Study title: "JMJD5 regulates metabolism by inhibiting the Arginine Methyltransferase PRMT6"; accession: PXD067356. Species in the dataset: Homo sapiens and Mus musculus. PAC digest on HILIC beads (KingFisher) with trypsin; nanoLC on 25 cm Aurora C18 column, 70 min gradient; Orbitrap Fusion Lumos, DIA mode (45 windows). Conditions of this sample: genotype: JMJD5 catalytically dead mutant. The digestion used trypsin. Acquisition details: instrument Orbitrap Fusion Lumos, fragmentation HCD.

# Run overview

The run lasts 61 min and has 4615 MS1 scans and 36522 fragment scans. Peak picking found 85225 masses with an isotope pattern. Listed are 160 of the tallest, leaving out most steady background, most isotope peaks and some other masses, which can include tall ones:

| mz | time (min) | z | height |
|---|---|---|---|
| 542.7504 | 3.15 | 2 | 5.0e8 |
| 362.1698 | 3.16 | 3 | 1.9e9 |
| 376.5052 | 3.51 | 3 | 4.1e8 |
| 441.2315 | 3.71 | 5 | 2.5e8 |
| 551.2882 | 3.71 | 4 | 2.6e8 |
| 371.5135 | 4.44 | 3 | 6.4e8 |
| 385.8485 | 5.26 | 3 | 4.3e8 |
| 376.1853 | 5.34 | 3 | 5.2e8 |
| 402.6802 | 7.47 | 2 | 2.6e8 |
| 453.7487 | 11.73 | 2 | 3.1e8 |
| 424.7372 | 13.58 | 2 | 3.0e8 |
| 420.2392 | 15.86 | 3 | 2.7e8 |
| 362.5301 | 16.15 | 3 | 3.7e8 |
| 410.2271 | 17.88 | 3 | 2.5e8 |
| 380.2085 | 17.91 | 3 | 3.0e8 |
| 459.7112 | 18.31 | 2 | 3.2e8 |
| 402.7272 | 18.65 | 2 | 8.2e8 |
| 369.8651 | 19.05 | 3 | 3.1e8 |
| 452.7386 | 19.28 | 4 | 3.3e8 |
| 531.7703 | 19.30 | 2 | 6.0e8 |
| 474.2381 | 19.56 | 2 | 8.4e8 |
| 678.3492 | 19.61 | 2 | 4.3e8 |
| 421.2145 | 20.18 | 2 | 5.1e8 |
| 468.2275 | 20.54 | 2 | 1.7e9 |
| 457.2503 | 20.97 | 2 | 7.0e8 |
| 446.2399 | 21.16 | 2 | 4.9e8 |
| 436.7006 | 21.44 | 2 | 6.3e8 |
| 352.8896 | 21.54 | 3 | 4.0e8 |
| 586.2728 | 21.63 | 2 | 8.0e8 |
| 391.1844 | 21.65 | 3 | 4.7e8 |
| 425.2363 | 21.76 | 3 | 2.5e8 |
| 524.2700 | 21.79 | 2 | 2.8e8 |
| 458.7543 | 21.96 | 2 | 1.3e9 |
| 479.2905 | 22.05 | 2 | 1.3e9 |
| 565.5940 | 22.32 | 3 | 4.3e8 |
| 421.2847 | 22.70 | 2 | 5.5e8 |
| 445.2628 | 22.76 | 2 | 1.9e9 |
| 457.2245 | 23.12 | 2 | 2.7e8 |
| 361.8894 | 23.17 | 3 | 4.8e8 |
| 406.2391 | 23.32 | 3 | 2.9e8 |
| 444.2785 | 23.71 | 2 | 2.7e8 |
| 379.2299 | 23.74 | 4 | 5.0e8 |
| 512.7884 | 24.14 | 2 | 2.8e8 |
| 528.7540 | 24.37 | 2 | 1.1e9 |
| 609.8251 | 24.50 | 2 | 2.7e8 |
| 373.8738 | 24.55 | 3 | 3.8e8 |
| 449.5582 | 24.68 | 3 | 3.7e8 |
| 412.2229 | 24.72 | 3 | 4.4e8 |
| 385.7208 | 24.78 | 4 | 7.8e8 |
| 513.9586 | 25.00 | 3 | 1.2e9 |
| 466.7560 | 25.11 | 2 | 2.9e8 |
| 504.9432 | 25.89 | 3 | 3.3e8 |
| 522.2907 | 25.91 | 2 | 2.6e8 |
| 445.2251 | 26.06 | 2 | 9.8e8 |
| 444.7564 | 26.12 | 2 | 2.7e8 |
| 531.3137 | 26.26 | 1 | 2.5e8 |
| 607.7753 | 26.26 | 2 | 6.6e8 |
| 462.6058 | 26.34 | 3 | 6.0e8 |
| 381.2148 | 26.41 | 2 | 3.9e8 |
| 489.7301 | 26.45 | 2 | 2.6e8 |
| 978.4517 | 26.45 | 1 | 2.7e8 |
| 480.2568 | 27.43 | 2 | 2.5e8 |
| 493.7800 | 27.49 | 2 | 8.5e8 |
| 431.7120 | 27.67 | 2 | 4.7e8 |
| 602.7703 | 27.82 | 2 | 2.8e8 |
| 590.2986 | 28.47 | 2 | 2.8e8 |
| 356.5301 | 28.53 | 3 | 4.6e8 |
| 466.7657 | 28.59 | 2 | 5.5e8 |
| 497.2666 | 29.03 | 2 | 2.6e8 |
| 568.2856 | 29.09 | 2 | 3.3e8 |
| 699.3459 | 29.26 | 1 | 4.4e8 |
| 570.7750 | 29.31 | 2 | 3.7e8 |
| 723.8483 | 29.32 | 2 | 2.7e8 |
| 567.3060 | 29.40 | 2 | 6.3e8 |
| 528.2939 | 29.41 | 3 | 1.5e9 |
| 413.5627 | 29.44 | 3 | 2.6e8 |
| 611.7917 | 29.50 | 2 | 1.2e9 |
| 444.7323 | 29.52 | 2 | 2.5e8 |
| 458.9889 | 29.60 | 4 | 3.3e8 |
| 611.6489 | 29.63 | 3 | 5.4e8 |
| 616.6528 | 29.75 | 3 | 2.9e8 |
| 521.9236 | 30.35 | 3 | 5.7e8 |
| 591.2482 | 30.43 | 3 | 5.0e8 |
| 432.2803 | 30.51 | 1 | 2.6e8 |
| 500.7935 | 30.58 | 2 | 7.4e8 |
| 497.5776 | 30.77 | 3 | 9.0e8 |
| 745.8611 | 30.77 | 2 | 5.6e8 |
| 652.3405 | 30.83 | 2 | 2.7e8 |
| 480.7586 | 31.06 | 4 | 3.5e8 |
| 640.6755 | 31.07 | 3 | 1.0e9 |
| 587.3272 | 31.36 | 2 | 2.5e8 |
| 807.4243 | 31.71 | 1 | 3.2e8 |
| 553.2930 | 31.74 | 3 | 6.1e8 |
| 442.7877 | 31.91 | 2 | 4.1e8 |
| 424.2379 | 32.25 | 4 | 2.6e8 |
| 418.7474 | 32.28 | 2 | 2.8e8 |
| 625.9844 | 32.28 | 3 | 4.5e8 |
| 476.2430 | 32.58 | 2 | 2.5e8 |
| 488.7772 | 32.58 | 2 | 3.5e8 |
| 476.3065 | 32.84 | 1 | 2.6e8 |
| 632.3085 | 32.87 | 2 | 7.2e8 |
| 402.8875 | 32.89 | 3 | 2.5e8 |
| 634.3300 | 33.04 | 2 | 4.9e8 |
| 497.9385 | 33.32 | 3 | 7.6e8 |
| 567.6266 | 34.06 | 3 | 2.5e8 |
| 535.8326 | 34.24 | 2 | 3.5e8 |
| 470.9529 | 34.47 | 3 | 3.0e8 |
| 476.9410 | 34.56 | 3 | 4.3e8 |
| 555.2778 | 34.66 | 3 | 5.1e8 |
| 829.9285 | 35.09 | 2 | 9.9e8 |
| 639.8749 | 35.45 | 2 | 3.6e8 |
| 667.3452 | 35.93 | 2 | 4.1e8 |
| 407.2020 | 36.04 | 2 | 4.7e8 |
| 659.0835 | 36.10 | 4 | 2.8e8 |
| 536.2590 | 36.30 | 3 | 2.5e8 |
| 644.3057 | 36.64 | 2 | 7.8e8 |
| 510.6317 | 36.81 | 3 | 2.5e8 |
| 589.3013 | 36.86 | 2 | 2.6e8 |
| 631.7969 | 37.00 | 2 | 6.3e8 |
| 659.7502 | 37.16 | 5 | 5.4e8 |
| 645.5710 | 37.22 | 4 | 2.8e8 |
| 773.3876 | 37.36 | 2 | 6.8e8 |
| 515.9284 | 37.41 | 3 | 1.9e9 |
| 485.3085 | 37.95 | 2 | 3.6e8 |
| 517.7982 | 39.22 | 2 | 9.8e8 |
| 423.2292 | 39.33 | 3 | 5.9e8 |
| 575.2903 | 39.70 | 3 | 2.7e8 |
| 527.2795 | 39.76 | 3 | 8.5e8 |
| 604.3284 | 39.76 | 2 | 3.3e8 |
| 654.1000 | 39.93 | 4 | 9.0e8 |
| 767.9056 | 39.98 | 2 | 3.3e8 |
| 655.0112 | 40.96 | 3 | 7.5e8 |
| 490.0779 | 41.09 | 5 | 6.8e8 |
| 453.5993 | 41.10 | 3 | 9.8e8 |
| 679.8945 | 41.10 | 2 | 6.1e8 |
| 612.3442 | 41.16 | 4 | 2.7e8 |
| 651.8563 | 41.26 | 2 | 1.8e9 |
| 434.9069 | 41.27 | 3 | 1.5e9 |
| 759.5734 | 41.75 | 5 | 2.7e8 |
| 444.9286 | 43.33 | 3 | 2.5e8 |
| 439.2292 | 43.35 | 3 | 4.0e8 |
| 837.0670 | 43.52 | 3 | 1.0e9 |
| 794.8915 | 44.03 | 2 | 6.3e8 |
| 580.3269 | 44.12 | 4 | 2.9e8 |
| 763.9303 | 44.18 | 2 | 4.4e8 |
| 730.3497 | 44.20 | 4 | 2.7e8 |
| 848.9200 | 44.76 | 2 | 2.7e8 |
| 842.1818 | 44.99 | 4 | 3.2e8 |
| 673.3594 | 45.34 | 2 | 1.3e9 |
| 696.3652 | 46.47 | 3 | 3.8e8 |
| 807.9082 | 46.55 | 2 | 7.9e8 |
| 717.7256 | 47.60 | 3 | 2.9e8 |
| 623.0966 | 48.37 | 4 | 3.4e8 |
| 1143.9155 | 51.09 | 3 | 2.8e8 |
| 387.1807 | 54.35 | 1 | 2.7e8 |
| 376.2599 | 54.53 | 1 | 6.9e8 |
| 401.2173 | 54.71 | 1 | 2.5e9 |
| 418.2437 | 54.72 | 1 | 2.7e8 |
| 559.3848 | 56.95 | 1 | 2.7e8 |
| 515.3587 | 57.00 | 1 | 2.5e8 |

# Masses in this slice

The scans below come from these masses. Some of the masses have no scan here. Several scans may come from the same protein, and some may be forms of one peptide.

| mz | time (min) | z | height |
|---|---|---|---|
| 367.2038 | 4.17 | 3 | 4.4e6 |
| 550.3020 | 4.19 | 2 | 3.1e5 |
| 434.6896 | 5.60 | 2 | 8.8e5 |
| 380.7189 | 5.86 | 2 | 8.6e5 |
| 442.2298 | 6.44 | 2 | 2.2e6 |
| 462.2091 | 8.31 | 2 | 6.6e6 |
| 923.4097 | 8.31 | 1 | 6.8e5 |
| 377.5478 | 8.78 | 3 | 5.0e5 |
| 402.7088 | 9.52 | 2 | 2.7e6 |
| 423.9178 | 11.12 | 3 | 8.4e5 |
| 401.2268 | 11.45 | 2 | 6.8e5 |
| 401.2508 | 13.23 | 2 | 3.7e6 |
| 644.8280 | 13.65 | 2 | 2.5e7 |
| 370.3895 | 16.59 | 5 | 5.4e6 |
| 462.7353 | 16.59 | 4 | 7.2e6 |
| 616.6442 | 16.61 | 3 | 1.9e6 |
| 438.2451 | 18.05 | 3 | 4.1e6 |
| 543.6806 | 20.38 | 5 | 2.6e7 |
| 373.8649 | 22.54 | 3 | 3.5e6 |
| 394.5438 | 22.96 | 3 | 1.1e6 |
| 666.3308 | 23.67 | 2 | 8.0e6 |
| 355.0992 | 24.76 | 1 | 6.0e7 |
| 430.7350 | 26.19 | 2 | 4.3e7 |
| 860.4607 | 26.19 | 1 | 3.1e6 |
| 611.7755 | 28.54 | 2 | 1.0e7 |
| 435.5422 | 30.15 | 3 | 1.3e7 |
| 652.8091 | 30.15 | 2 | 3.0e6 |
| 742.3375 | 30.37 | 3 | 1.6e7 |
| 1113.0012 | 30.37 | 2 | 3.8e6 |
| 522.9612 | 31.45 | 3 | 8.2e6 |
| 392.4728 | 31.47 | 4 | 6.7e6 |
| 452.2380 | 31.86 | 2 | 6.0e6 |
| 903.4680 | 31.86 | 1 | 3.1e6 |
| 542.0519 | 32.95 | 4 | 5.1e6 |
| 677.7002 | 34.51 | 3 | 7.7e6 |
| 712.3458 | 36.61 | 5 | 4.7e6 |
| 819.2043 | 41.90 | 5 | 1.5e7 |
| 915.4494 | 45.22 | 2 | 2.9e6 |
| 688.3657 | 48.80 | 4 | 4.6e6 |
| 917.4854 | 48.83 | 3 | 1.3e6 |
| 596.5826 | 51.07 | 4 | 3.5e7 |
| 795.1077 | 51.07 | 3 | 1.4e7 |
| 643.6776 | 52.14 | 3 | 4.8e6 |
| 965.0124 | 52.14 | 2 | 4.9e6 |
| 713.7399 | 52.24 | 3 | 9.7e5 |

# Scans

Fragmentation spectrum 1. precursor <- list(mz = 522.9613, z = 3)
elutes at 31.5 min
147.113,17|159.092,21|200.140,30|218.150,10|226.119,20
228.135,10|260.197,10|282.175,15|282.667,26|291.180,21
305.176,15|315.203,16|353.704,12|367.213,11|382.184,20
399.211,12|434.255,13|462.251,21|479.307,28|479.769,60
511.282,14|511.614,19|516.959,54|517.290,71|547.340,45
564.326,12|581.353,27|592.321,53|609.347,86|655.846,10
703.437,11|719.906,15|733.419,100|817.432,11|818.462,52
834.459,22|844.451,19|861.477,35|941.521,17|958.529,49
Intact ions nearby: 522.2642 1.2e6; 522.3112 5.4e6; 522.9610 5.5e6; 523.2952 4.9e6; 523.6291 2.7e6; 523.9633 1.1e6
Match: QNRPIPQWIRMK
Confidence in the match: confident
Source protein: Putative ribosomal protein eL39-like 5 (RPL39P5, Q59GN2) (or a close relative)
Peak assignments: 147.113: y_1 | 434.255: y_3 | 547.340: y_4 | 733.419: y_5 | 367.213: y_5^2 | 861.477: y_6 | 958.529: y_7 | 479.769: y_7^2 | 719.906: y_11^2 | 399.211: b_3 | 609.347: b_5 | 305.176: b_5^2 | 353.704: b_6^2 | 834.459: b_7 | 844.451: y_6-17 | 382.184: b_3-17 | 592.321: b_5-17 | 817.432: b_7-17 | 581.353: a_5 | 516.959: prec-18^3 | 517.290: prec-17^3 | 226.119: int PQ | 159.092: imm. W

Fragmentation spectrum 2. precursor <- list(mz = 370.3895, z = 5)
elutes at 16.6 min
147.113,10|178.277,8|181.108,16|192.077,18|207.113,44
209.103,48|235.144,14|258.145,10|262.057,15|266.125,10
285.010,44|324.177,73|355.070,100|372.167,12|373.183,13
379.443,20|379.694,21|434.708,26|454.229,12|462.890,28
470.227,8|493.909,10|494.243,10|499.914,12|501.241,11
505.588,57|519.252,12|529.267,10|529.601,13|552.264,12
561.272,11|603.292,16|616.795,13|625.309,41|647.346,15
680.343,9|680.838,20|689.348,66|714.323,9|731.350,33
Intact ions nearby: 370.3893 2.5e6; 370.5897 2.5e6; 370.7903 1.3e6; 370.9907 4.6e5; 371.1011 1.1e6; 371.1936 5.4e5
Match: VYAHQMVRTDSREQK
Confidence in the match: probable
Source protein: DNA mismatch repair protein Mlh1 (MLH1, P40692)
Peak assignments: 147.113: y_1 | 647.346: y_5 | 324.177: y_5^2 | 689.348: y_11^2 | 505.588: y_12^3 | 529.267: y_13^3 | 258.145: y_2-17 | 680.343: y_11-18^2 | 680.838: y_11-17^2 | 235.144: a_2 | 372.167: int YAH | 373.183: int RTD | 501.241: int SREQ | 529.601: y_13^3 iso1

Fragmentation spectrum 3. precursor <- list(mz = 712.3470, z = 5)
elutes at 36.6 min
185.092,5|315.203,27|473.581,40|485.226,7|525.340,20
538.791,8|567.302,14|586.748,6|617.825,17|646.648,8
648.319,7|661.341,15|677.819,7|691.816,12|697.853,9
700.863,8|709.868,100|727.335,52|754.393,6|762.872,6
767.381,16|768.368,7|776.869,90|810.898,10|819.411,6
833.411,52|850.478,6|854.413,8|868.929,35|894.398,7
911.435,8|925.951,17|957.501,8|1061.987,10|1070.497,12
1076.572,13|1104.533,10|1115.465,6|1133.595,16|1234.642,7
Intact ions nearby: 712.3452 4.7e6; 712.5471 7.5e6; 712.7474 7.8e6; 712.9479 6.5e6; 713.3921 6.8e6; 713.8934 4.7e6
Match: (+43.01)-DHRFEYSHGPIAVLANSSDPSTGPESTHPLPAK
Confidence in the match: unlikely
Source protein: Cyclin-dependent kinase 13 (CDK13, Q14004), if the peptide is right
Peak assignments: 315.203: y_3 | 525.340: y_5 | 850.478: y_8 | 1076.572: y_10 | 538.791: y_10^2 | 1133.595: y_11 | 567.302: y_11^2 | 1234.642: y_12 | 617.825: y_12^2 | 661.341: y_13^2 | 709.868: y_14^2 | 473.581: y_14^3 | 767.381: y_15^2 | 810.898: y_16^2 | 854.413: y_17^2 | 911.435: y_18^2 | 1115.465: b_8 | 586.748: b_9^2 | 691.816: b_11^2 | 727.335: b_12^2 | 485.226: b_12^3 | 776.869: b_13^2 | 833.411: b_14^2 | 868.929: b_15^2 | 925.951: b_16^2 | 646.648: b_17^3 | 1070.497: b_19^2 | 700.863: y_14-18^2 | 1061.987: b_19-17^2 | 185.092: int PS

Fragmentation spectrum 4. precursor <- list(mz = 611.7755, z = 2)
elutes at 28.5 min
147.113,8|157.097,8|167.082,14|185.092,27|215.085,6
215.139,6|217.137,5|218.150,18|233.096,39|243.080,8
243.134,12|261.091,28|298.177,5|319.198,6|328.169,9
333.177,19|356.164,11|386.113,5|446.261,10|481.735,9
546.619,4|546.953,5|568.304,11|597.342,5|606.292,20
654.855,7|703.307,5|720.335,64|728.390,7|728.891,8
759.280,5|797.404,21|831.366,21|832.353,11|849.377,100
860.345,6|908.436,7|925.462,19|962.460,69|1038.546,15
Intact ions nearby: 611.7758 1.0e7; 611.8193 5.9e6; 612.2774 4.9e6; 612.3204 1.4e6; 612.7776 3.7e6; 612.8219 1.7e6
Match: EMIENC(+57.02)LDAK
Confidence in the match: confident
Source protein: DNA mismatch repair protein Mlh1 (MLH1, P40692)
Peak assignments: 147.113: y_1 | 218.150: y_2 | 333.177: y_3 | 446.261: y_4 | 606.292: y_5 | 720.335: y_6 | 849.377: y_7 | 962.460: y_8 | 481.735: y_8^2 | 261.091: b_2 | 703.307: y_6-17 | 831.366: y_7-18 | 832.353: y_7-17 | 243.080: b_2-18 | 356.164: b_3-18 | 759.280: b_6-18 | 233.096: a_2 | 215.139: int IE-28 | 243.134: int IE

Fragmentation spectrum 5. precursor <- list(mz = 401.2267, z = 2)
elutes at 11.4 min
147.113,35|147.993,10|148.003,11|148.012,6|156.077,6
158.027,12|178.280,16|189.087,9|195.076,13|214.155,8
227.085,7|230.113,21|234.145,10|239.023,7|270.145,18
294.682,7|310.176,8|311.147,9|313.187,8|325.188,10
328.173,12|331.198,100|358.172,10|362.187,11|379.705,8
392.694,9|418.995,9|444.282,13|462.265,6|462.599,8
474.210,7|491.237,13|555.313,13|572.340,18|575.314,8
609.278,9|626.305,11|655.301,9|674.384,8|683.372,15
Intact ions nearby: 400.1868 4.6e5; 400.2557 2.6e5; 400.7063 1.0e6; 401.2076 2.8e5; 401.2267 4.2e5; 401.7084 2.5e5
Match: TQQIPSK
Confidence in the match: confident
Source protein: Centrosomal protein of 295 kDa (CEP295, Q9C0D2)
Peak assignments: 147.113: y_1 | 234.145: y_2 | 331.198: y_3 | 444.282: y_4 | 572.340: y_5 | 230.113: b_2 | 358.172: b_3 | 313.187: y_3-18 | 555.313: y_5-17 | 683.372: y_6-17

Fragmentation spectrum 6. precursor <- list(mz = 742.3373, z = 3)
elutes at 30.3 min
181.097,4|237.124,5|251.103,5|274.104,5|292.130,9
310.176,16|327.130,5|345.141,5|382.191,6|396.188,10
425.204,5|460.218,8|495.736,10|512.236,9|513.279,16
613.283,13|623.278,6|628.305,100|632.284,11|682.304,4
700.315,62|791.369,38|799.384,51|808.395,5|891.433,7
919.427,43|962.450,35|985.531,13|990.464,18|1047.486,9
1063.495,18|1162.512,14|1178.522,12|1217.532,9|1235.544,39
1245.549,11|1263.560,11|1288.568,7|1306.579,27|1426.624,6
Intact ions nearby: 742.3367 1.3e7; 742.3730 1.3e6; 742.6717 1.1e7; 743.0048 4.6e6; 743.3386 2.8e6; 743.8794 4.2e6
Match: REGGIDYQAGDTYVSTSDYK
Confidence in the match: confident
Source protein: Cyclin-dependent kinase 13 (CDK13, Q14004)
Peak assignments: 310.176: y_2 | 425.204: y_3 | 512.236: y_4 | 613.283: y_5 | 700.315: y_6 | 799.384: y_7 | 962.450: y_8 | 1063.495: y_9 | 1178.522: y_10 | 1235.544: y_11 | 1306.579: y_12 | 513.279: b_5 | 628.305: b_6 | 791.369: b_7 | 396.188: b_7^2 | 919.427: b_8 | 460.218: b_8^2 | 990.464: b_9 | 495.736: b_9^2 | 1047.486: b_10 | 1162.512: b_11 | 1263.560: b_12 | 632.284: b_12^2 | 1426.624: b_13 | 682.304: y_6-18 | 1217.532: y_11-18 | 1288.568: y_12-18 | 1245.549: b_12-18 | 623.278: b_12-18^2 | 891.433: a_8 | 274.104: int GDT | 292.130: int YQ | 345.141: int AGDT

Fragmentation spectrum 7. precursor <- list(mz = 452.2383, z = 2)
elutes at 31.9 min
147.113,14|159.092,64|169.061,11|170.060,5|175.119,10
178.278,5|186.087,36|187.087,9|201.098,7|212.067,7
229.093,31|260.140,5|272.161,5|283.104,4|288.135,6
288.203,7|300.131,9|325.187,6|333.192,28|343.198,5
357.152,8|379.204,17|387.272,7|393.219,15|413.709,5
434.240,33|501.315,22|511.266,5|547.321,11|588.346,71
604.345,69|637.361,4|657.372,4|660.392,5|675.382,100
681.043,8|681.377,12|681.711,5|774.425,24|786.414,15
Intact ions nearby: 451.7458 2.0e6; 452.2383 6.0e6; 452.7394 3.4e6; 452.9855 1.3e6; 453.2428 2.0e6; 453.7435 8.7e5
Match: (+43.01)-GQAGLTWK
Confidence in the match: probable
Source protein: MRN complex-interacting protein (MRNIP, Q6NTE8)
Peak assignments: 147.113: y_1 | 333.192: y_2 | 434.240: y_3 | 547.321: y_4 | 604.345: y_5 | 675.382: y_6 | 229.093: b_2 | 300.131: b_3 | 357.152: b_4 | 657.372: y_6-18 | 786.414: y_7-17 | 393.219: y_7-18^2 | 212.067: b_2-17 | 283.104: b_3-17 | 201.098: a_2 | 260.140: int TW-28 | 272.161: int GLT | 288.135: int TW | 343.198: int AGLT | 159.092: imm. W

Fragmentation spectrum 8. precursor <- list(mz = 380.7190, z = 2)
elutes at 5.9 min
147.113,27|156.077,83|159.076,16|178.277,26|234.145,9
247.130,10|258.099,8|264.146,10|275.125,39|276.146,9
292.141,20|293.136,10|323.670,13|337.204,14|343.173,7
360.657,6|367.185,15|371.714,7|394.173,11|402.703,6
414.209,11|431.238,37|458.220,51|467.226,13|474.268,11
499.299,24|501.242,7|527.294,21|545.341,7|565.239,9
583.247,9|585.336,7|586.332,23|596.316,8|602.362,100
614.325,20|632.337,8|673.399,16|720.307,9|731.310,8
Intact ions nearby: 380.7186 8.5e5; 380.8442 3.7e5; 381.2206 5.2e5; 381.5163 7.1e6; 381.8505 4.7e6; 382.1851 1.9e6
Match: SAGERLK
Confidence in the match: confident
Source protein: Chromodomain-helicase-DNA-binding protein 8 (CHD8, Q9HCK8)
Peak assignments: 147.113: y_1 | 545.341: y_4 | 602.362: y_5 | 673.399: y_6 | 337.204: y_6^2 | 159.076: b_2 | 501.242: b_5 | 614.325: b_6 | 585.336: y_5-17 | 596.316: b_6-18 | 586.332: a_6 | 371.714: prec-18^2 | 343.173: int GER | 414.209: int AGER

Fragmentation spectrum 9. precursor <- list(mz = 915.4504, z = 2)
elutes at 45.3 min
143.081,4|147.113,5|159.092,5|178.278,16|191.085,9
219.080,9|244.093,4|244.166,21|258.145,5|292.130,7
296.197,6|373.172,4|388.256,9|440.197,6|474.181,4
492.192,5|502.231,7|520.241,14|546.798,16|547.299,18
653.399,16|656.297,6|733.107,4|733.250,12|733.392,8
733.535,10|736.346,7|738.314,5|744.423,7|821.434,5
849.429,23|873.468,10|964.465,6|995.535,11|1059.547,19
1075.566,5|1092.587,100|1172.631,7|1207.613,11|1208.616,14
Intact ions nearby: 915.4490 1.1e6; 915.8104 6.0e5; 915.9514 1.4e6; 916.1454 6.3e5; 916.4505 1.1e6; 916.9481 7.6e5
Match: SMFGSLDPPNMPQALPK
Confidence in the match: probable
Source protein: Phosphoinositide 3-kinase regulatory subunit 4 (PIK3R4, Q99570)
Peak assignments: 147.113: y_1 | 244.166: y_2 | 653.399: y_6 | 995.535: y_9 | 1092.587: y_10 | 546.798: y_10^2 | 1207.613: y_11 | 219.080: b_2 | 738.314: b_7 | 1075.566: y_10-17 | 492.192: b_5-18 | 191.085: a_2 | 258.145: int GSL | 292.130: int FGS | 373.172: int GSLD | 440.197: int PPNM | 547.299: y_10^2 iso1 | 1208.616: y_11 iso1

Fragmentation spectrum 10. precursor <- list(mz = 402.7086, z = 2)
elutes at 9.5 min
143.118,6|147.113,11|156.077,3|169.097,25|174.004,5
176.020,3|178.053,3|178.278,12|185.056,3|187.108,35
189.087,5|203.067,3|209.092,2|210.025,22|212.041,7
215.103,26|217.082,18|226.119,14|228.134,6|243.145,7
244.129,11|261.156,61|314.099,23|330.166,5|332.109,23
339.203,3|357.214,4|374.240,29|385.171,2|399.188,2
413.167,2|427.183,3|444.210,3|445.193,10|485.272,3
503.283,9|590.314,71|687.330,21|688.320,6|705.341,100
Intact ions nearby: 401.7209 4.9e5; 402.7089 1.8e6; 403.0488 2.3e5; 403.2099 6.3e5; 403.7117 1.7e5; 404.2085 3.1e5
Match: VDSEINK
Confidence in the match: confident
Source protein: Protein fantom (RPGRIP1L, Q68CZ1)
Peak assignments: 147.113: y_1 | 261.156: y_2 | 374.240: y_3 | 503.283: y_4 | 590.314: y_5 | 705.341: y_6 | 215.103: b_2 | 243.145: y_2-18 | 244.129: y_2-17 | 357.214: y_3-17 | 485.272: y_4-18 | 687.330: y_6-18 | 688.320: y_6-17 | 413.167: b_4-18 | 187.108: a_2 | 185.056: int DS-18 | 189.087: int SE-28 | 203.067: int DS | 217.082: int SE | 228.134: int IN | 314.099: int DSE-18 | 330.166: int SEI | 332.109: int DSE | 444.210: int SEIN | 445.193: int DSEI

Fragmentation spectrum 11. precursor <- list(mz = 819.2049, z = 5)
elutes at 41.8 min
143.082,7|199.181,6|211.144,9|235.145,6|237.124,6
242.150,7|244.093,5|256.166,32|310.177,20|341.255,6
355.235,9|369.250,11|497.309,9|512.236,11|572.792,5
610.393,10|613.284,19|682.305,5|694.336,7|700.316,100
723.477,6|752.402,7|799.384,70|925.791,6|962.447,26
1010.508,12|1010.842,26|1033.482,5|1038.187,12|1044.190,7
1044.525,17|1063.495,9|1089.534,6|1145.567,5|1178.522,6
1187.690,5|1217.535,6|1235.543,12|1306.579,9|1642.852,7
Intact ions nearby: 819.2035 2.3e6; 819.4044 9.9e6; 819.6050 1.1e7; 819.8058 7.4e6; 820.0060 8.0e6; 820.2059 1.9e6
Against scan 6, this peptide measures about 1867.00 Da heavier. Recurring here: scan 6's y_5, y_6, y_7, y_8, y_9, y_10, y_11 and y_12.
Match: AALLQLLAQHQPQDDPKREGGIDYQAGDTYVSTSDYK
Confidence in the match: confident
Source protein: Cyclin-dependent kinase 13 (CDK13, Q14004)
Peak assignments: 310.177: y_2 | 512.236: y_4 | 613.284: y_5 | 700.316: y_6 | 799.384: y_7 | 962.447: y_8 | 1063.495: y_9 | 1178.522: y_10 | 1235.543: y_11 | 1306.579: y_12 | 143.082: b_2 | 256.166: b_3 | 369.250: b_4 | 497.309: b_5 | 610.393: b_6 | 723.477: b_7 | 1187.690: b_11 | 1642.852: b_15 | 1010.508: b_28^3 | 1044.190: b_29^3 | 682.305: y_6-18 | 1217.535: y_11-18 | 341.255: a_4 | 242.150: int LQ | 244.093: int QD | 355.235: int LLQ | 1010.842: b_28^3 iso1 | 1044.525: b_29^3 iso1

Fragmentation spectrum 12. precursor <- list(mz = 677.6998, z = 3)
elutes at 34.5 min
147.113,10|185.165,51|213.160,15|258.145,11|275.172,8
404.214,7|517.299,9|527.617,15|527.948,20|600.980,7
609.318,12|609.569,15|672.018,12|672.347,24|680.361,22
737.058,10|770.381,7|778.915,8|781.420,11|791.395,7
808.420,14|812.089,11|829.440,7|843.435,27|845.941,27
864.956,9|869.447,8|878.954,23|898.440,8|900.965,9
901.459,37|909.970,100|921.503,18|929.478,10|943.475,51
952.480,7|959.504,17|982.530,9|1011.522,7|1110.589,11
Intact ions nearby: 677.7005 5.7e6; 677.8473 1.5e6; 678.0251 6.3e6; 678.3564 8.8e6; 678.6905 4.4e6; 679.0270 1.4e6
Match: LVQENRELQLQYLEQK
Confidence in the match: confident
Source protein: Protein fantom (RPGRIP1L, Q68CZ1)
Peak assignments: 147.113: y_1 | 275.172: y_2 | 404.214: y_3 | 517.299: y_4 | 680.361: y_5 | 808.420: y_6 | 921.503: y_7 | 781.420: y_12^2 | 845.941: y_13^2 | 909.970: y_14^2 | 959.504: y_15^2 | 213.160: b_2 | 869.447: b_7 | 982.530: b_8 | 1110.589: b_9 | 258.145: y_2-17 | 791.395: y_6-17 | 900.965: y_14-18^2 | 901.459: y_14-17^2 | 185.165: a_2 | 672.018: prec-17^3 | 672.347: prec-17^3 iso1

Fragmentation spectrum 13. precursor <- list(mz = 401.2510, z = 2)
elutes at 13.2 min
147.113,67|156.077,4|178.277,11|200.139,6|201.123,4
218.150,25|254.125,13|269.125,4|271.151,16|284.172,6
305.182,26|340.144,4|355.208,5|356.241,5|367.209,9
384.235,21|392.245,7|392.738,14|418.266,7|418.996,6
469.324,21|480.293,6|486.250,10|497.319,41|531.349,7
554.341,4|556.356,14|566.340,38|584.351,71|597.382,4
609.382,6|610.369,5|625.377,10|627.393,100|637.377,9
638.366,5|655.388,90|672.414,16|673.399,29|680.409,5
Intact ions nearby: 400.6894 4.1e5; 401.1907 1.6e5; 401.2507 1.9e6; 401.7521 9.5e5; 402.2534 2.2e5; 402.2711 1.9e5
Match: NRLISAK
Confidence in the match: confident
Source protein: Protein fantom (RPGRIP1L, Q68CZ1) (or a close relative)
Peak assignments: 147.113: y_1 | 218.150: y_2 | 305.182: y_3 | 418.266: y_4 | 531.349: y_5 | 271.151: b_2 | 384.235: b_3 | 497.319: b_4 | 584.351: b_5 | 655.388: b_6 | 200.139: y_2-18 | 201.123: y_2-17 | 254.125: b_2-17 | 367.209: b_3-17 | 480.293: b_4-17 | 566.340: b_5-18 | 637.377: b_6-18 | 638.366: b_6-17 | 356.241: a_3 | 469.324: a_4 | 556.356: a_5 | 627.393: a_6 | 392.245: prec-18^2 | 392.738: prec-17^2

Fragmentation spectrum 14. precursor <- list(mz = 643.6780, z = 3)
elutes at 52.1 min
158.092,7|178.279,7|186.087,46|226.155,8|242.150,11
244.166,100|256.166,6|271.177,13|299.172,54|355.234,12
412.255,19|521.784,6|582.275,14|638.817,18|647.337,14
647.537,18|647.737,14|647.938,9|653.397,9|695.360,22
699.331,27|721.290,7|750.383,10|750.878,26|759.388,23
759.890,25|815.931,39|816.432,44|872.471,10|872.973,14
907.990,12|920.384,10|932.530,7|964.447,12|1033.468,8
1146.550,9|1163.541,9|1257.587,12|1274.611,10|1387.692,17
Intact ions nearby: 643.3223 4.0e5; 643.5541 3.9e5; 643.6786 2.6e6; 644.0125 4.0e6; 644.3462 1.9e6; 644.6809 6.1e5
Match: (+43.01)-AALLQLLAQHQPQDDPK
Confidence in the match: probable
Source protein: Cyclin-dependent kinase 13 (CDK13, Q14004)
Peak assignments: 244.166: y_2 | 699.331: y_6 | 964.447: y_8 | 1163.541: y_10 | 582.275: y_10^2 | 638.817: y_11^2 | 695.360: y_12^2 | 759.388: y_13^2 | 815.931: y_14^2 | 872.471: y_15^2 | 907.990: y_16^2 | 186.087: b_2 | 299.172: b_3 | 412.255: b_4 | 653.397: b_6 | 226.155: y_2-18 | 750.383: y_13-18^2 | 750.878: y_13-17^2 | 158.092: a_2 | 271.177: a_3 | 242.150: int LQ | 355.234: int LLQ | 759.890: y_13^2 iso1 | 816.432: y_14^2 iso1 | 872.973: y_15^2 iso1

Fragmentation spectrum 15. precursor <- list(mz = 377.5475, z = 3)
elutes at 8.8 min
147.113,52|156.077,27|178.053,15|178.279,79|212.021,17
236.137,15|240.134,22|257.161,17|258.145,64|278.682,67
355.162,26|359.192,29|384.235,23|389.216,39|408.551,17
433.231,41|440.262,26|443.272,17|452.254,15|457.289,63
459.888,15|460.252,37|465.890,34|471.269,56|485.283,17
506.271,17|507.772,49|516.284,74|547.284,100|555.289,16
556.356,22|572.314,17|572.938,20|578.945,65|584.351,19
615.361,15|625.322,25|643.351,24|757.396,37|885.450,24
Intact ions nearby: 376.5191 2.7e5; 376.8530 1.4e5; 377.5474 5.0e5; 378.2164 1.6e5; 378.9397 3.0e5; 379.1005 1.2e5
Match: VQRSISANQK
Confidence in the match: confident
Source protein: Serine/threonine-protein kinase MARK1 (MARK1, Q9P0L2)
Peak assignments: 147.113: y_1 | 389.216: y_3 | 460.252: y_4 | 547.284: y_5 | 452.254: y_8^2 | 516.284: y_9^2 | 384.235: b_3 | 471.269: b_4 | 236.137: b_4^2 | 584.351: b_5 | 257.161: y_2-18 | 258.145: y_2-17 | 507.772: y_9-17^2 | 443.272: a_4 | 556.356: a_5 | 359.192: int SISA | 485.283: int QRSI

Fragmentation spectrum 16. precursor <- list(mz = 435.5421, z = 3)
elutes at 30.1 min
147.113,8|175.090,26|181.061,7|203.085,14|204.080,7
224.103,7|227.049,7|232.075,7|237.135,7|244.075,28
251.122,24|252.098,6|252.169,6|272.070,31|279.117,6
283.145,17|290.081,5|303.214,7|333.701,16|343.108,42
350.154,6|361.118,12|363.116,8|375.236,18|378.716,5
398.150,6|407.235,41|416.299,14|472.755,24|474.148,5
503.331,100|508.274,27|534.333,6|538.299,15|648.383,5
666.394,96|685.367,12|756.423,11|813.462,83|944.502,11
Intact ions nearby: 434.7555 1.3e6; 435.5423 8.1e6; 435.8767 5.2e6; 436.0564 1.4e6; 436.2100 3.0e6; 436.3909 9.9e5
Match: EC(+57.02)AMFYSIRK
Confidence in the match: confident
Source protein: DNA mismatch repair protein Mlh1 (MLH1, P40692)
Peak assignments: 147.113: y_1 | 303.214: y_2 | 416.299: y_3 | 503.331: y_4 | 252.169: y_4^2 | 666.394: y_5 | 333.701: y_5^2 | 813.462: y_6 | 407.235: y_6^2 | 944.502: y_7 | 472.755: y_7^2 | 508.274: y_8^2 | 290.081: b_2 | 361.118: b_3 | 648.383: y_5-18 | 272.070: b_2-18 | 343.108: b_3-18 | 474.148: b_4-18 | 175.090: int AM-28 | 203.085: int AM | 204.080: int C(+57.02)A-28 | 232.075: int C(+57.02)A | 251.122: int MF-28 | 279.117: int MF | 350.154: int AMF | 363.116: int C(+57.02)AM

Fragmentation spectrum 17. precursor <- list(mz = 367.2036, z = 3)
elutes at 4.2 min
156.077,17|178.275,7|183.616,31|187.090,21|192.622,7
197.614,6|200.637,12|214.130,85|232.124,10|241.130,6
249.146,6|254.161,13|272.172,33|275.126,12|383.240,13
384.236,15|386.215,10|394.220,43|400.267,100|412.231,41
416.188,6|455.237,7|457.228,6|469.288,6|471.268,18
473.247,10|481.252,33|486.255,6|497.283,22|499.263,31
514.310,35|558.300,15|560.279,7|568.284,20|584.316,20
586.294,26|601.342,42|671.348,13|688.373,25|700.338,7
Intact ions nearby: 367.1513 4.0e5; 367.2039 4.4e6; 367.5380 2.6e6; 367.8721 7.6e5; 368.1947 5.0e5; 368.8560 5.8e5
Match: RGPTSSNPRK
Confidence in the match: confident
Source protein: DNA mismatch repair protein Mlh1 (MLH1, P40692)
Peak assignments: 400.267: y_3 | 200.637: y_3^2 | 514.310: y_4 | 601.342: y_5 | 688.373: y_6 | 214.130: b_2 | 412.231: b_4 | 499.263: b_5 | 586.294: b_6 | 700.338: b_7 | 383.240: y_3-17 | 497.283: y_4-17 | 249.146: y_4-17^2 | 584.316: y_5-17 | 671.348: y_6-17 | 394.220: b_4-18 | 197.614: b_4-18^2 | 481.252: b_5-18 | 241.130: b_5-18^2 | 568.284: b_6-18 | 384.236: a_4 | 471.268: a_5 | 558.300: a_6 | 254.161: int PR | 455.237: int SNPR

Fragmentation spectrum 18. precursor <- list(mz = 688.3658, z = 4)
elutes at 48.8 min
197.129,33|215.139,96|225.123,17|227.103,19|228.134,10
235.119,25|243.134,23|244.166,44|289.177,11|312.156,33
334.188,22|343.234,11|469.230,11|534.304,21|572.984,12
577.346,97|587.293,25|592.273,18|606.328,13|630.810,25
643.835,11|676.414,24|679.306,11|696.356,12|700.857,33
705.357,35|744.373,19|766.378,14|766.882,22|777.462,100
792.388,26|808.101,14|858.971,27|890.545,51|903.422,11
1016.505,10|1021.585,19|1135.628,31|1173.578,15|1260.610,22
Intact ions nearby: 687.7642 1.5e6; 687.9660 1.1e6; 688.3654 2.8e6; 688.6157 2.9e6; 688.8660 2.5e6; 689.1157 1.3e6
Match: EISPEVEHIPEIEINMLTVPHVPK
Confidence in the match: probable
Source protein: Protein fantom (RPGRIP1L, Q68CZ1)
Peak assignments: 244.166: y_2 | 343.234: y_3 | 577.346: y_5 | 289.177: y_5^2 | 676.414: y_6 | 777.462: y_7 | 890.545: y_8 | 1021.585: y_9 | 1135.628: y_10 | 858.971: y_15^2 | 572.984: y_15^3 | 243.134: b_2 | 1260.610: b_11 | 630.810: b_11^2 | 225.123: b_2-18 | 312.156: b_3-18 | 903.422: b_8-18 | 1016.505: b_9-18 | 215.139: a_2 | 197.129: int VP | 227.103: int PE | 228.134: int IN | 235.119: int PH | 334.188: int VPH | 469.230: int PEIE | 592.273: int PEVEH | 696.356: int PEIEIN | 705.357: int PEVEHI

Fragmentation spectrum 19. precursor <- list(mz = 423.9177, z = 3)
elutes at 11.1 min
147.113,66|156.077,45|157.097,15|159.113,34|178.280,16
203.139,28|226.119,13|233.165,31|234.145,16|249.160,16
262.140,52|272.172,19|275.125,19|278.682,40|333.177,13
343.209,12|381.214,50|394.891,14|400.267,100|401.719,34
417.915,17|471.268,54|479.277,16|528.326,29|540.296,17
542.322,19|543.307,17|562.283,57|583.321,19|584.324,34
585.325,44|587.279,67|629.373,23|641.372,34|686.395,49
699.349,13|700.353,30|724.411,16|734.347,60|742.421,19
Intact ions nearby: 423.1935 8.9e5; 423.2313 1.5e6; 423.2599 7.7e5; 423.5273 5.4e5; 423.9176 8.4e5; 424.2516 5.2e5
Match: SVRQIGTQPRK
Confidence in the match: confident
Source protein: Tectonin beta-propeller repeat-containing protein 2 (TECPR2, O15040)
Peak assignments: 147.113: y_1 | 400.267: y_3 | 528.326: y_4 | 629.373: y_5 | 686.395: y_6 | 542.322: y_9^2 | 343.209: b_3 | 471.268: b_4 | 641.372: b_6 | 742.421: b_7 | 724.411: b_7-18 | 159.113: a_2 | 417.915: prec-18^3

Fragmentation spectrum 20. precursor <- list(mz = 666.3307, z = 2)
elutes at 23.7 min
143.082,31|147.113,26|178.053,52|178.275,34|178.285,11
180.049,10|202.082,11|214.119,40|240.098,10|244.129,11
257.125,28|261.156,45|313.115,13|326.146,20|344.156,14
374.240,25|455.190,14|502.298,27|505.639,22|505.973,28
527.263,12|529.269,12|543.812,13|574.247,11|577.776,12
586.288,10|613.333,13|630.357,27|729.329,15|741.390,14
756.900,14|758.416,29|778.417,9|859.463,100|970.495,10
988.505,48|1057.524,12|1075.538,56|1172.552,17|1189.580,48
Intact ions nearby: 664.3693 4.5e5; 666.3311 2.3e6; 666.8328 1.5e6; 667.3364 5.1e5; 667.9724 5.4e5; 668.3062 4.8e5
Match: (+43.01)-VNSETQQQLNK
Confidence in the match: probable
Source protein: Cyclin-dependent kinase 13 (CDK13, Q14004)
Peak assignments: 147.113: y_1 | 261.156: y_2 | 374.240: y_3 | 502.298: y_4 | 630.357: y_5 | 758.416: y_6 | 859.463: y_7 | 988.505: y_8 | 1075.538: y_9 | 1189.580: y_10 | 143.082: b_1 | 257.125: b_2 | 344.156: b_3 | 574.247: b_5 | 244.129: y_2-17 | 613.333: y_5-17 | 741.390: y_6-17 | 970.495: y_8-18 | 1057.524: y_9-18 | 529.269: y_9-18^2 | 1172.552: y_10-17 | 586.288: y_10-18^2 | 240.098: b_2-17 | 326.146: b_3-18 | 455.190: b_4-18 | 202.082: int NS

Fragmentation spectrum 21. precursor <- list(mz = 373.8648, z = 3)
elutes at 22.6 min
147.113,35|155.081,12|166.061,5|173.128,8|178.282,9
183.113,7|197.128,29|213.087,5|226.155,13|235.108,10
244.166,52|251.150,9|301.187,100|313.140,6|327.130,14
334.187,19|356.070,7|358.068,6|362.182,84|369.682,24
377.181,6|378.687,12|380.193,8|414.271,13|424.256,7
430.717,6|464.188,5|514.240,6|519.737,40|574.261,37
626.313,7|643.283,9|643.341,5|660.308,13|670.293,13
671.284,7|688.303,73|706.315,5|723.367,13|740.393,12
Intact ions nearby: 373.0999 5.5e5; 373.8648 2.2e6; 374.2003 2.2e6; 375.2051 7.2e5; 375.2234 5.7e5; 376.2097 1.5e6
Match: EIHPDNLGPK
Confidence in the match: confident
Source protein: Isoform 3 of Zinc finger protein 839 (ZNF839, A8K0R7-5) (or a close relative)
Peak assignments: 147.113: y_1 | 244.166: y_2 | 301.187: y_3 | 414.271: y_4 | 643.341: y_6 | 740.393: y_7 | 380.193: b_3 | 706.315: b_6 | 226.155: y_2-18 | 626.313: y_6-17 | 723.367: y_7-17 | 430.717: y_8-17^2 | 362.182: b_3-18 | 574.261: b_5-18 | 688.303: b_6-18 | 155.081: int GP | 213.087: int PD | 251.150: int IH | 327.130: int PDN | 464.188: int HPDN

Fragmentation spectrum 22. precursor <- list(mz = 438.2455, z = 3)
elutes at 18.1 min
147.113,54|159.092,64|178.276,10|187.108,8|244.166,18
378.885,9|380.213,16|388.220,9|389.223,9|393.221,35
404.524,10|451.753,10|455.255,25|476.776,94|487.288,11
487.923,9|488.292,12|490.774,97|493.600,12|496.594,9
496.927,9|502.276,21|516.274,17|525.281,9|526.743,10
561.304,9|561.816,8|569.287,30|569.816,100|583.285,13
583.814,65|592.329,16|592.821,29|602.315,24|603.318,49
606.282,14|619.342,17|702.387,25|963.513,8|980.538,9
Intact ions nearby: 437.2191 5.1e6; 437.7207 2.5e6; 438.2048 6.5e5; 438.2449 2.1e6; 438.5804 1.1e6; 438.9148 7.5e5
Match: RVNRPQASAWK
Confidence in the match: unlikely
Source protein: Chromodomain-helicase-DNA-binding protein 8 (CHD8, Q9HCK8), if the peptide is right
Peak assignments: 147.113: y_1 | 455.255: b_8^2 | 980.538: b_9 | 490.774: b_9^2 | 583.814: b_10^2 | 569.816: y_10-18^2 | 963.513: b_9-17 | 159.092: imm. W

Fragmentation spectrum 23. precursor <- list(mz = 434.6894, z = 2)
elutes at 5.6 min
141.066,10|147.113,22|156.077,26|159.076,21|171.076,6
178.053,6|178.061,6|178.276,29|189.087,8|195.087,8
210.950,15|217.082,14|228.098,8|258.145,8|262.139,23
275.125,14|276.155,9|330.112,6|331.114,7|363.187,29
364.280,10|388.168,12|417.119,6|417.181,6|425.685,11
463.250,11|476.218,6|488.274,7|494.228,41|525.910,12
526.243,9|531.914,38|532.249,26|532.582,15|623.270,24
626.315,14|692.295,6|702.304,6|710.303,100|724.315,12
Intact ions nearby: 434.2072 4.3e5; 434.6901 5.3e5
Match: GTSEMSEK
Confidence in the match: confident
Source protein: DNA mismatch repair protein Mlh1 (MLH1, P40692)
Peak assignments: 147.113: y_1 | 276.155: y_2 | 363.187: y_3 | 494.228: y_4 | 623.270: y_5 | 710.303: y_6 | 159.076: b_2 | 258.145: y_2-18 | 476.218: y_4-18 | 692.295: y_6-18 | 141.066: b_2-18 | 228.098: b_3-18 | 425.685: prec-18^2 | 171.076: int TS-18 | 189.087: int TS | 217.082: int SE

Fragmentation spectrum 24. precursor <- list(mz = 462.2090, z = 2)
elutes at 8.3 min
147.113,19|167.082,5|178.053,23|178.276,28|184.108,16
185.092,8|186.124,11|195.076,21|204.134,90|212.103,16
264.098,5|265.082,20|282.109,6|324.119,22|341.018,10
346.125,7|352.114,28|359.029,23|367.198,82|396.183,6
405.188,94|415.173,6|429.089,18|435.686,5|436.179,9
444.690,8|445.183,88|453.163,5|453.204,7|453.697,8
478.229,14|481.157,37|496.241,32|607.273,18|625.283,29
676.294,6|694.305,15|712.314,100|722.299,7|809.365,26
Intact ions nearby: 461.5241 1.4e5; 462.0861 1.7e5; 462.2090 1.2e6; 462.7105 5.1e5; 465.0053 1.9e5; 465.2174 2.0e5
Match: NPSEEYGK
Confidence in the match: confident
Source protein: DNA mismatch repair protein Mlh1 (MLH1, P40692)
Peak assignments: 147.113: y_1 | 204.134: y_2 | 367.198: y_3 | 496.241: y_4 | 625.283: y_5 | 712.314: y_6 | 809.365: y_7 | 405.188: y_7^2 | 212.103: b_2 | 186.124: y_2-18 | 478.229: y_4-18 | 607.273: y_5-18 | 694.305: y_6-18 | 396.183: y_7-18^2 | 195.076: b_2-17 | 282.109: b_3-17 | 184.108: a_2 | 453.204: prec-18^2 | 453.697: prec-17^2 | 167.082: int PS-18 | 185.092: int PS | 346.125: int SEE

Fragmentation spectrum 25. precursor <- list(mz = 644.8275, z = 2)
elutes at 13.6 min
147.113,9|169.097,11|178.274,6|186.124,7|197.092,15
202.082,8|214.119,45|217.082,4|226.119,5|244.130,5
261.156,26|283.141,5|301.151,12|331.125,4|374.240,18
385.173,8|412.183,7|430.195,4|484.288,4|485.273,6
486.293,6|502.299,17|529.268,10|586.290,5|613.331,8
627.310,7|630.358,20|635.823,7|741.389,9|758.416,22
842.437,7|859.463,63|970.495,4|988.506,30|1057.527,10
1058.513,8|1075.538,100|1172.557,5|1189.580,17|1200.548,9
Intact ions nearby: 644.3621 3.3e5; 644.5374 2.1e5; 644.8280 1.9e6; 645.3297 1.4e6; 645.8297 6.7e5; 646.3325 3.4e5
Against scan 20, the neutral mass is about 43.01 Da lighter. Shared peaks include scan 20's y_3, y_4, y_5, y_6, y_7, y_8, y_9 and y_10. Moved by the same mass: that scan's b_2 to 214.119, b_3 to 301.151.
Match: VNSETQQQLNK
Confidence in the match: confident
Source protein: Cyclin-dependent kinase 13 (CDK13, Q14004)
Peak assignments: 147.113: y_1 | 261.156: y_2 | 374.240: y_3 | 502.299: y_4 | 630.358: y_5 | 758.416: y_6 | 859.463: y_7 | 988.506: y_8 | 1075.538: y_9 | 1189.580: y_10 | 214.119: b_2 | 301.151: b_3 | 430.195: b_4 | 244.130: y_2-17 | 484.288: y_4-18 | 485.273: y_4-17 | 613.331: y_5-17 | 741.389: y_6-17 | 842.437: y_7-17 | 970.495: y_8-18 | 1057.527: y_9-18 | 1058.513: y_9-17 | 529.268: y_9-18^2 | 1172.557: y_10-17 | 586.290: y_10-18^2 | 197.092: b_2-17 | 283.141: b_3-18 | 412.183: b_4-18 | 186.124: a_2 | 635.823: prec-18^2 | 202.082: int NS | 217.082: int SE | 331.125: int NSE

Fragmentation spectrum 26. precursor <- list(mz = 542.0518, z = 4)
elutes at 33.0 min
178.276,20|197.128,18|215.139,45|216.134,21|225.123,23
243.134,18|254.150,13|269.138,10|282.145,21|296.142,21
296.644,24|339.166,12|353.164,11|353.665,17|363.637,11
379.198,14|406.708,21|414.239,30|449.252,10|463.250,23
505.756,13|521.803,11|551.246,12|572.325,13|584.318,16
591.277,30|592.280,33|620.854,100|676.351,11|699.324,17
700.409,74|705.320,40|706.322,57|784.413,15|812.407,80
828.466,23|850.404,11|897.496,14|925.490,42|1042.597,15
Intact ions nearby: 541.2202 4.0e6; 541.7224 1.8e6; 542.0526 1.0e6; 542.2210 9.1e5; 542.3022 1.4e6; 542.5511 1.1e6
Match: GQERPMLLPTTIQPQTARK
Confidence in the match: probable
Source protein: Isoform 3 of Zinc finger protein 839 (ZNF839, A8K0R7-5)
Peak assignments: 700.409: y_6 | 828.466: y_7 | 1042.597: y_9 | 521.803: y_9^2 | 572.325: y_10^2 | 620.854: y_11^2 | 414.239: y_11^3 | 699.324: b_6 | 812.407: b_7 | 406.708: b_7^2 | 925.490: b_8 | 463.250: b_8^2 | 784.413: a_7 | 897.496: a_8 | 197.128: int TI-18 | 215.139: int TI

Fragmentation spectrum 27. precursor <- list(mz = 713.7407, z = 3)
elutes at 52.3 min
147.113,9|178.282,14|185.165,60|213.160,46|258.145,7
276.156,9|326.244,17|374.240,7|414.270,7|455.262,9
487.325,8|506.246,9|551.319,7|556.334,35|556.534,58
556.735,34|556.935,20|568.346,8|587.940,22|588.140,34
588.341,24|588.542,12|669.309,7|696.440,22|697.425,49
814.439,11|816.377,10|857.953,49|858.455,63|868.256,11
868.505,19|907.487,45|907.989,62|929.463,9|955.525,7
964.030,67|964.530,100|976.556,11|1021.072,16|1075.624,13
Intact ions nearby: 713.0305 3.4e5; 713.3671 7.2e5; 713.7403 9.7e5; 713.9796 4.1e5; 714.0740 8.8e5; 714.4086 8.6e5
Match: VLLVSTLQRSLLFYTEEK
Confidence in the match: confident
Source protein: Tectonin beta-propeller repeat-containing protein 2 (TECPR2, O15040)
Peak assignments: 147.113: y_1 | 276.156: y_2 | 506.246: y_4 | 669.309: y_5 | 816.377: y_6 | 929.463: y_7 | 814.439: y_13^2 | 857.953: y_14^2 | 907.487: y_15^2 | 964.030: y_16^2 | 213.160: b_2 | 326.244: b_3 | 258.145: y_2-18 | 955.525: y_16-17^2 | 185.165: a_2 | 858.455: y_14^2 iso1 | 907.989: y_15^2 iso1 | 964.530: y_16^2 iso1

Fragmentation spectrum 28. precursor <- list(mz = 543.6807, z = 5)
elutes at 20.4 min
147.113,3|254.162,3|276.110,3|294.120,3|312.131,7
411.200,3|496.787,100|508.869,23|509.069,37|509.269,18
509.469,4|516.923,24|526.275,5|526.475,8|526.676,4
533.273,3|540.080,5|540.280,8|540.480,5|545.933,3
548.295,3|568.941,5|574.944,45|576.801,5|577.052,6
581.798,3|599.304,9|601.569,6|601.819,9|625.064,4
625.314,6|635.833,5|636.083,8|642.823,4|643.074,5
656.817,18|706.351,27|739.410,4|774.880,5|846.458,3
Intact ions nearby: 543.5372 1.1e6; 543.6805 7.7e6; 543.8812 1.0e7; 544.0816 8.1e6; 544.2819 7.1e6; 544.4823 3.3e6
Match: SSHVDSEQPRSLQRDPRPAGPAQAK
Confidence in the match: possible
Source protein: MRN complex-interacting protein (MRNIP, Q6NTE8), if the peptide is right
Peak assignments: 147.113: y_1 | 739.410: y_8 | 496.787: y_10^2 | 508.869: y_23^5 | 526.275: y_24^5 | 312.131: b_3 | 411.200: b_4 | 574.944: b_15^3 | 294.120: b_3-18 | 540.080: prec-18^5 | 540.280: prec-17^5 | 509.069: y_23^5 iso1 | 509.269: y_23^5 iso2 | 509.469: y_23^5 iso3 | 526.475: y_24^5 iso1 | 526.676: y_24^5 iso2 | 540.480: prec-17^5 iso1

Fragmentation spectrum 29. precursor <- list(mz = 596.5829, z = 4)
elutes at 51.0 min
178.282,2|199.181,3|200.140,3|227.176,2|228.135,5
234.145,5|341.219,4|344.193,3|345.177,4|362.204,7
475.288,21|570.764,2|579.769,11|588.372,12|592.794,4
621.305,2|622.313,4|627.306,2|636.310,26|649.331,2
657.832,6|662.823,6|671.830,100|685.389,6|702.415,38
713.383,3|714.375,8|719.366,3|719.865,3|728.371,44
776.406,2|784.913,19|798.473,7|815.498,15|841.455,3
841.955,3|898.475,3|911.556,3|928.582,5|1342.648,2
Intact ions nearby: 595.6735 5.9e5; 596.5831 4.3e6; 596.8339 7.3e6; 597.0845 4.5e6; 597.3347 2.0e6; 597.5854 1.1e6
Match: TGPGQHLNHSELAILLNLLQSK
Confidence in the match: probable
Source protein: Cyclin-dependent kinase 13 (CDK13, Q14004)
Peak assignments: 234.145: y_2 | 362.204: y_3 | 475.288: y_4 | 588.372: y_5 | 702.415: y_6 | 815.498: y_7 | 928.582: y_8 | 579.769: b_11^2 | 636.310: b_12^2 | 1342.648: b_13 | 671.830: b_13^2 | 728.371: b_14^2 | 784.913: b_15^2 | 841.455: b_16^2 | 898.475: b_17^2 | 344.193: y_3-18 | 345.177: y_3-17 | 685.389: y_6-17 | 798.473: y_7-17 | 911.556: y_8-17 | 570.764: b_11-18^2 | 627.306: b_12-18^2 | 662.823: b_13-18^2 | 719.366: b_14-18^2 | 719.865: b_14-17^2 | 776.406: b_15-17^2 | 228.135: a_3 | 199.181: int IL-28 | 227.176: int IL | 341.219: int LLN | 841.955: b_16^2 iso1

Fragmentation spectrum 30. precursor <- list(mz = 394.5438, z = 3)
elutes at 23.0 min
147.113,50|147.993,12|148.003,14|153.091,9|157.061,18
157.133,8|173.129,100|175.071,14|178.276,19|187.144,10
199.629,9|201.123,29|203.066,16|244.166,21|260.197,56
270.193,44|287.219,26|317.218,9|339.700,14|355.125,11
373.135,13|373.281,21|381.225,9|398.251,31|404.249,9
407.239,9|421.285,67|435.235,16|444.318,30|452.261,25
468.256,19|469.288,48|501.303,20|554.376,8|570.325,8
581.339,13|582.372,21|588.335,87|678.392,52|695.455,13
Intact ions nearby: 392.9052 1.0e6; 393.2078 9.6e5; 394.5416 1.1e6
Match: SDSTIPLSHPK
Confidence in the match: confident
Source protein: Centrosomal protein of 295 kDa (CEP295, Q9C0D2)
Peak assignments: 147.113: y_1 | 244.166: y_2 | 381.225: y_3 | 468.256: y_4 | 581.339: y_5 | 678.392: y_6 | 339.700: y_6^2 | 203.066: b_2 | 373.135: b_4-18 | 175.071: a_2 | 435.235: int PLSH

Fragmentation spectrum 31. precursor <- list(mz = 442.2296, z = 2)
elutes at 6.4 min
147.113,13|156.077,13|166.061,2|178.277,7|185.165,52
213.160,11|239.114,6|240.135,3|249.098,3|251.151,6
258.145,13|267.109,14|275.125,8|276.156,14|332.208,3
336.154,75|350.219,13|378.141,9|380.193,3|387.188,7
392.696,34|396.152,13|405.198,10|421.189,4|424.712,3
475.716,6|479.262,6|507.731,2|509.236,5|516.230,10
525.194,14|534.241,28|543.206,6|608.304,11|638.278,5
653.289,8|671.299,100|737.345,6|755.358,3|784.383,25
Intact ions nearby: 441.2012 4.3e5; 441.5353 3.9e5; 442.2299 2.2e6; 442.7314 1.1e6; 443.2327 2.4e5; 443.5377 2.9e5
Match: VLHEEEK
Confidence in the match: confident
Source protein: G protein pathway suppressor 2 (GPS2, Q13227)
Peak assignments: 147.113: y_1 | 276.156: y_2 | 405.198: y_3 | 534.241: y_4 | 671.299: y_5 | 336.154: y_5^2 | 784.383: y_6 | 392.696: y_6^2 | 213.160: b_2 | 350.219: b_3 | 479.262: b_4 | 240.135: b_4^2 | 608.304: b_5 | 737.345: b_6 | 258.145: y_2-18 | 387.188: y_3-18 | 516.230: y_4-18 | 653.289: y_5-18 | 332.208: b_3-18 | 185.165: a_2 | 239.114: int HE-28 | 249.098: int HE-18 | 251.151: int LH | 267.109: int HE | 378.141: int HEE-18 | 380.193: int LHE | 396.152: int HEE | 509.236: int LHEE | 525.194: int HEEE

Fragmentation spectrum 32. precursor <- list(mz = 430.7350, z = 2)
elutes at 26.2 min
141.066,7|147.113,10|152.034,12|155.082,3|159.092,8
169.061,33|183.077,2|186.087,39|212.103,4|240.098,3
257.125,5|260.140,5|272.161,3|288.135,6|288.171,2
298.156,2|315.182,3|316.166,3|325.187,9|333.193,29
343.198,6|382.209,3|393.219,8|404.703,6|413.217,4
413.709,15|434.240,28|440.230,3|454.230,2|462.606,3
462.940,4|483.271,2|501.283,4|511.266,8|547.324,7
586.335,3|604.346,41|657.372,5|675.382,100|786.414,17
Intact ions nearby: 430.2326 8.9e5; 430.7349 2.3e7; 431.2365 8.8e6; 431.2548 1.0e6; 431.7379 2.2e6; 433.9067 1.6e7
Against scan 7, this peptide measures about 43.01 Da lighter. Recurring here: that scan's y_1, y_2, y_3, y_4, y_5 and y_6. Shifted by that mass: scan 7's b_2 to 186.087, b_3 to 257.125.
Match: GQAGLTWK
Confidence in the match: confident
Source protein: MRN complex-interacting protein (MRNIP, Q6NTE8)
Peak assignments: 147.113: y_1 | 333.193: y_2 | 434.240: y_3 | 547.324: y_4 | 604.346: y_5 | 675.382: y_6 | 186.087: b_2 | 257.125: b_3 | 315.182: y_2-18 | 316.166: y_2-17 | 586.335: y_5-18 | 657.372: y_6-18 | 786.414: y_7-17 | 393.219: y_7-18^2 | 169.061: b_2-17 | 240.098: b_3-17 | 260.140: int TW-28 | 272.161: int GLT | 288.135: int TW | 343.198: int AGLT | 159.092: imm. W

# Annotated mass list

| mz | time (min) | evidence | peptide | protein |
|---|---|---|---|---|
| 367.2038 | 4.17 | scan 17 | RGPTSSNPRK | MLH1 |
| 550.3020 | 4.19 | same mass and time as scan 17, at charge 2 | RGPTSSNPRK | MLH1 |
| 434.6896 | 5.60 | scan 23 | GTSEMSEK | MLH1 |
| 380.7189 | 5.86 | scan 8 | SAGERLK | CHD8 |
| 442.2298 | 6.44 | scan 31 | VLHEEEK | GPS2 |
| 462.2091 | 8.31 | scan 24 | NPSEEYGK | MLH1 |
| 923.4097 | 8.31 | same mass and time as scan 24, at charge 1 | NPSEEYGK | MLH1 |
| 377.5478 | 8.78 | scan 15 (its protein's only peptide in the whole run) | VQRSISANQK | MARK1 (rests on one peptide) |
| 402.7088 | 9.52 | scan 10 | VDSEINK | RPGRIP1L |
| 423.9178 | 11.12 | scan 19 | SVRQIGTQPRK | TECPR2 |
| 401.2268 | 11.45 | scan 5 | TQQIPSK | CEP295 |
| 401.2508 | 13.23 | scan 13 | NRLISAK | RPGRIP1L (or a close relative) |
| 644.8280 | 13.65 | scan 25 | VNSETQQQLNK | CDK13 |
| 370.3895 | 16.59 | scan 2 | VYAHQMVRTDSREQK | MLH1 |
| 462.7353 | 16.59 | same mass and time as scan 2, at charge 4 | VYAHQMVRTDSREQK | MLH1 |
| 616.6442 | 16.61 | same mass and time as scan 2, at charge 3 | VYAHQMVRTDSREQK | MLH1 |
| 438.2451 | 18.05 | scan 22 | RVNRPQASAWK (only a guess) | CHD8, if the peptide is right |
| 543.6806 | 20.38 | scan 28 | SSHVDSEQPRSLQRDPRPAGPAQAK (uncertain) | MRNIP, if the peptide is right |
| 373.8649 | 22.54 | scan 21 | EIHPDNLGPK | ZNF839 (or a close relative) |
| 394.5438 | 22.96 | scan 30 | SDSTIPLSHPK | CEP295 |
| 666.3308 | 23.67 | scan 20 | (+43.01)-VNSETQQQLNK | CDK13 |
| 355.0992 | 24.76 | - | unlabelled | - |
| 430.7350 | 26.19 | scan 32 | GQAGLTWK | MRNIP |
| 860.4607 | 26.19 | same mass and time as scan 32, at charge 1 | GQAGLTWK | MRNIP |
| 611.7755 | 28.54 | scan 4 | EMIENC(+57.02)LDAK | MLH1 |
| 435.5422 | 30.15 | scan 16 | EC(+57.02)AMFYSIRK | MLH1 |
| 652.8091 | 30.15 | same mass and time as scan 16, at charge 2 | EC(+57.02)AMFYSIRK | MLH1 |
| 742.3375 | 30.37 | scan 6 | REGGIDYQAGDTYVSTSDYK | CDK13 |
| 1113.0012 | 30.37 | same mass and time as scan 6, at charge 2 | REGGIDYQAGDTYVSTSDYK | CDK13 |
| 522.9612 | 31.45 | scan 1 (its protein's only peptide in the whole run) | QNRPIPQWIRMK | RPL39P5 (or a close relative) (rests on one peptide) |
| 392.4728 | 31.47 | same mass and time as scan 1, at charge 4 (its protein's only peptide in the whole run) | QNRPIPQWIRMK | RPL39P5 (or a close relative) (rests on one peptide) |
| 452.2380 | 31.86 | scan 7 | (+43.01)-GQAGLTWK | MRNIP |
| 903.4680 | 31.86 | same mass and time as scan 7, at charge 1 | (+43.01)-GQAGLTWK | MRNIP |
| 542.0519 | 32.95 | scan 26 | GQERPMLLPTTIQPQTARK | ZNF839 |
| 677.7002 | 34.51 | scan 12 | LVQENRELQLQYLEQK | RPGRIP1L |
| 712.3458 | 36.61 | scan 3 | (+43.01)-DHRFEYSHGPIAVLANSSDPSTGPESTHPLPAK (only a guess) | CDK13, if the peptide is right |
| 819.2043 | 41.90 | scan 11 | AALLQLLAQHQPQDDPKREGGIDYQAGDTYVSTSDYK | CDK13 |
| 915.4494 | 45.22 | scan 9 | SMFGSLDPPNMPQALPK | PIK3R4 |
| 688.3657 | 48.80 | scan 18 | EISPEVEHIPEIEINMLTVPHVPK | RPGRIP1L |
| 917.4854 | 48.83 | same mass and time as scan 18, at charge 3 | EISPEVEHIPEIEINMLTVPHVPK | RPGRIP1L |
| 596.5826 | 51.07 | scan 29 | TGPGQHLNHSELAILLNLLQSK | CDK13 |
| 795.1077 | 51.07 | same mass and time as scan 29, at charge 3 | TGPGQHLNHSELAILLNLLQSK | CDK13 |
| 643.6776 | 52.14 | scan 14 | (+43.01)-AALLQLLAQHQPQDDPK | CDK13 |
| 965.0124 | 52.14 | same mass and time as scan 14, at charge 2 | (+43.01)-AALLQLLAQHQPQDDPK | CDK13 |
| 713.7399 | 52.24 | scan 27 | VLLVSTLQRSLLFYTEEK | TECPR2 |

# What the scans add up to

- Scans 2, 4, 16, 17, 23 and 24: 6 peptides of DNA mismatch repair protein Mlh1 (MLH1, P40692). These scans cover residues 34-43, 168-175, 378-392, 454-471 and 679-688 of its 756 residues.
- Scans 5 and 30: 2 peptides of Centrosomal protein of 295 kDa (CEP295, Q9C0D2). These scans cover residues 378-384 and 1225-1235 of its 2601 residues.
- Scans 6, 11, 14, 20, 25 and 29: 5 peptides of Cyclin-dependent kinase 13 (CDK13, Q14004). These scans cover residues 1081-1102, 1118-1128 and 1300-1336 of its 1512 residues. Scan 3 may belong here too.
- Scans 10, 12, 13 and 18: 4 peptides of Protein fantom (RPGRIP1L, Q68CZ1). These scans cover residues 131-137, 420-435, 483-489 and 997-1020 of its 1315 residues. 1 of the peptides could also come from a close relative.
- Scans 19 and 27: 2 peptides of Tectonin beta-propeller repeat-containing protein 2 (TECPR2, O15040). These scans cover residues 184-212 of its 1411 residues.
- Scans 21 and 26: 2 peptides of Isoform 3 of Zinc finger protein 839 (ZNF839, A8K0R7-5). These scans cover residues 112-130 and 568-577 of its 927 residues. 1 of the peptides could also come from a close relative.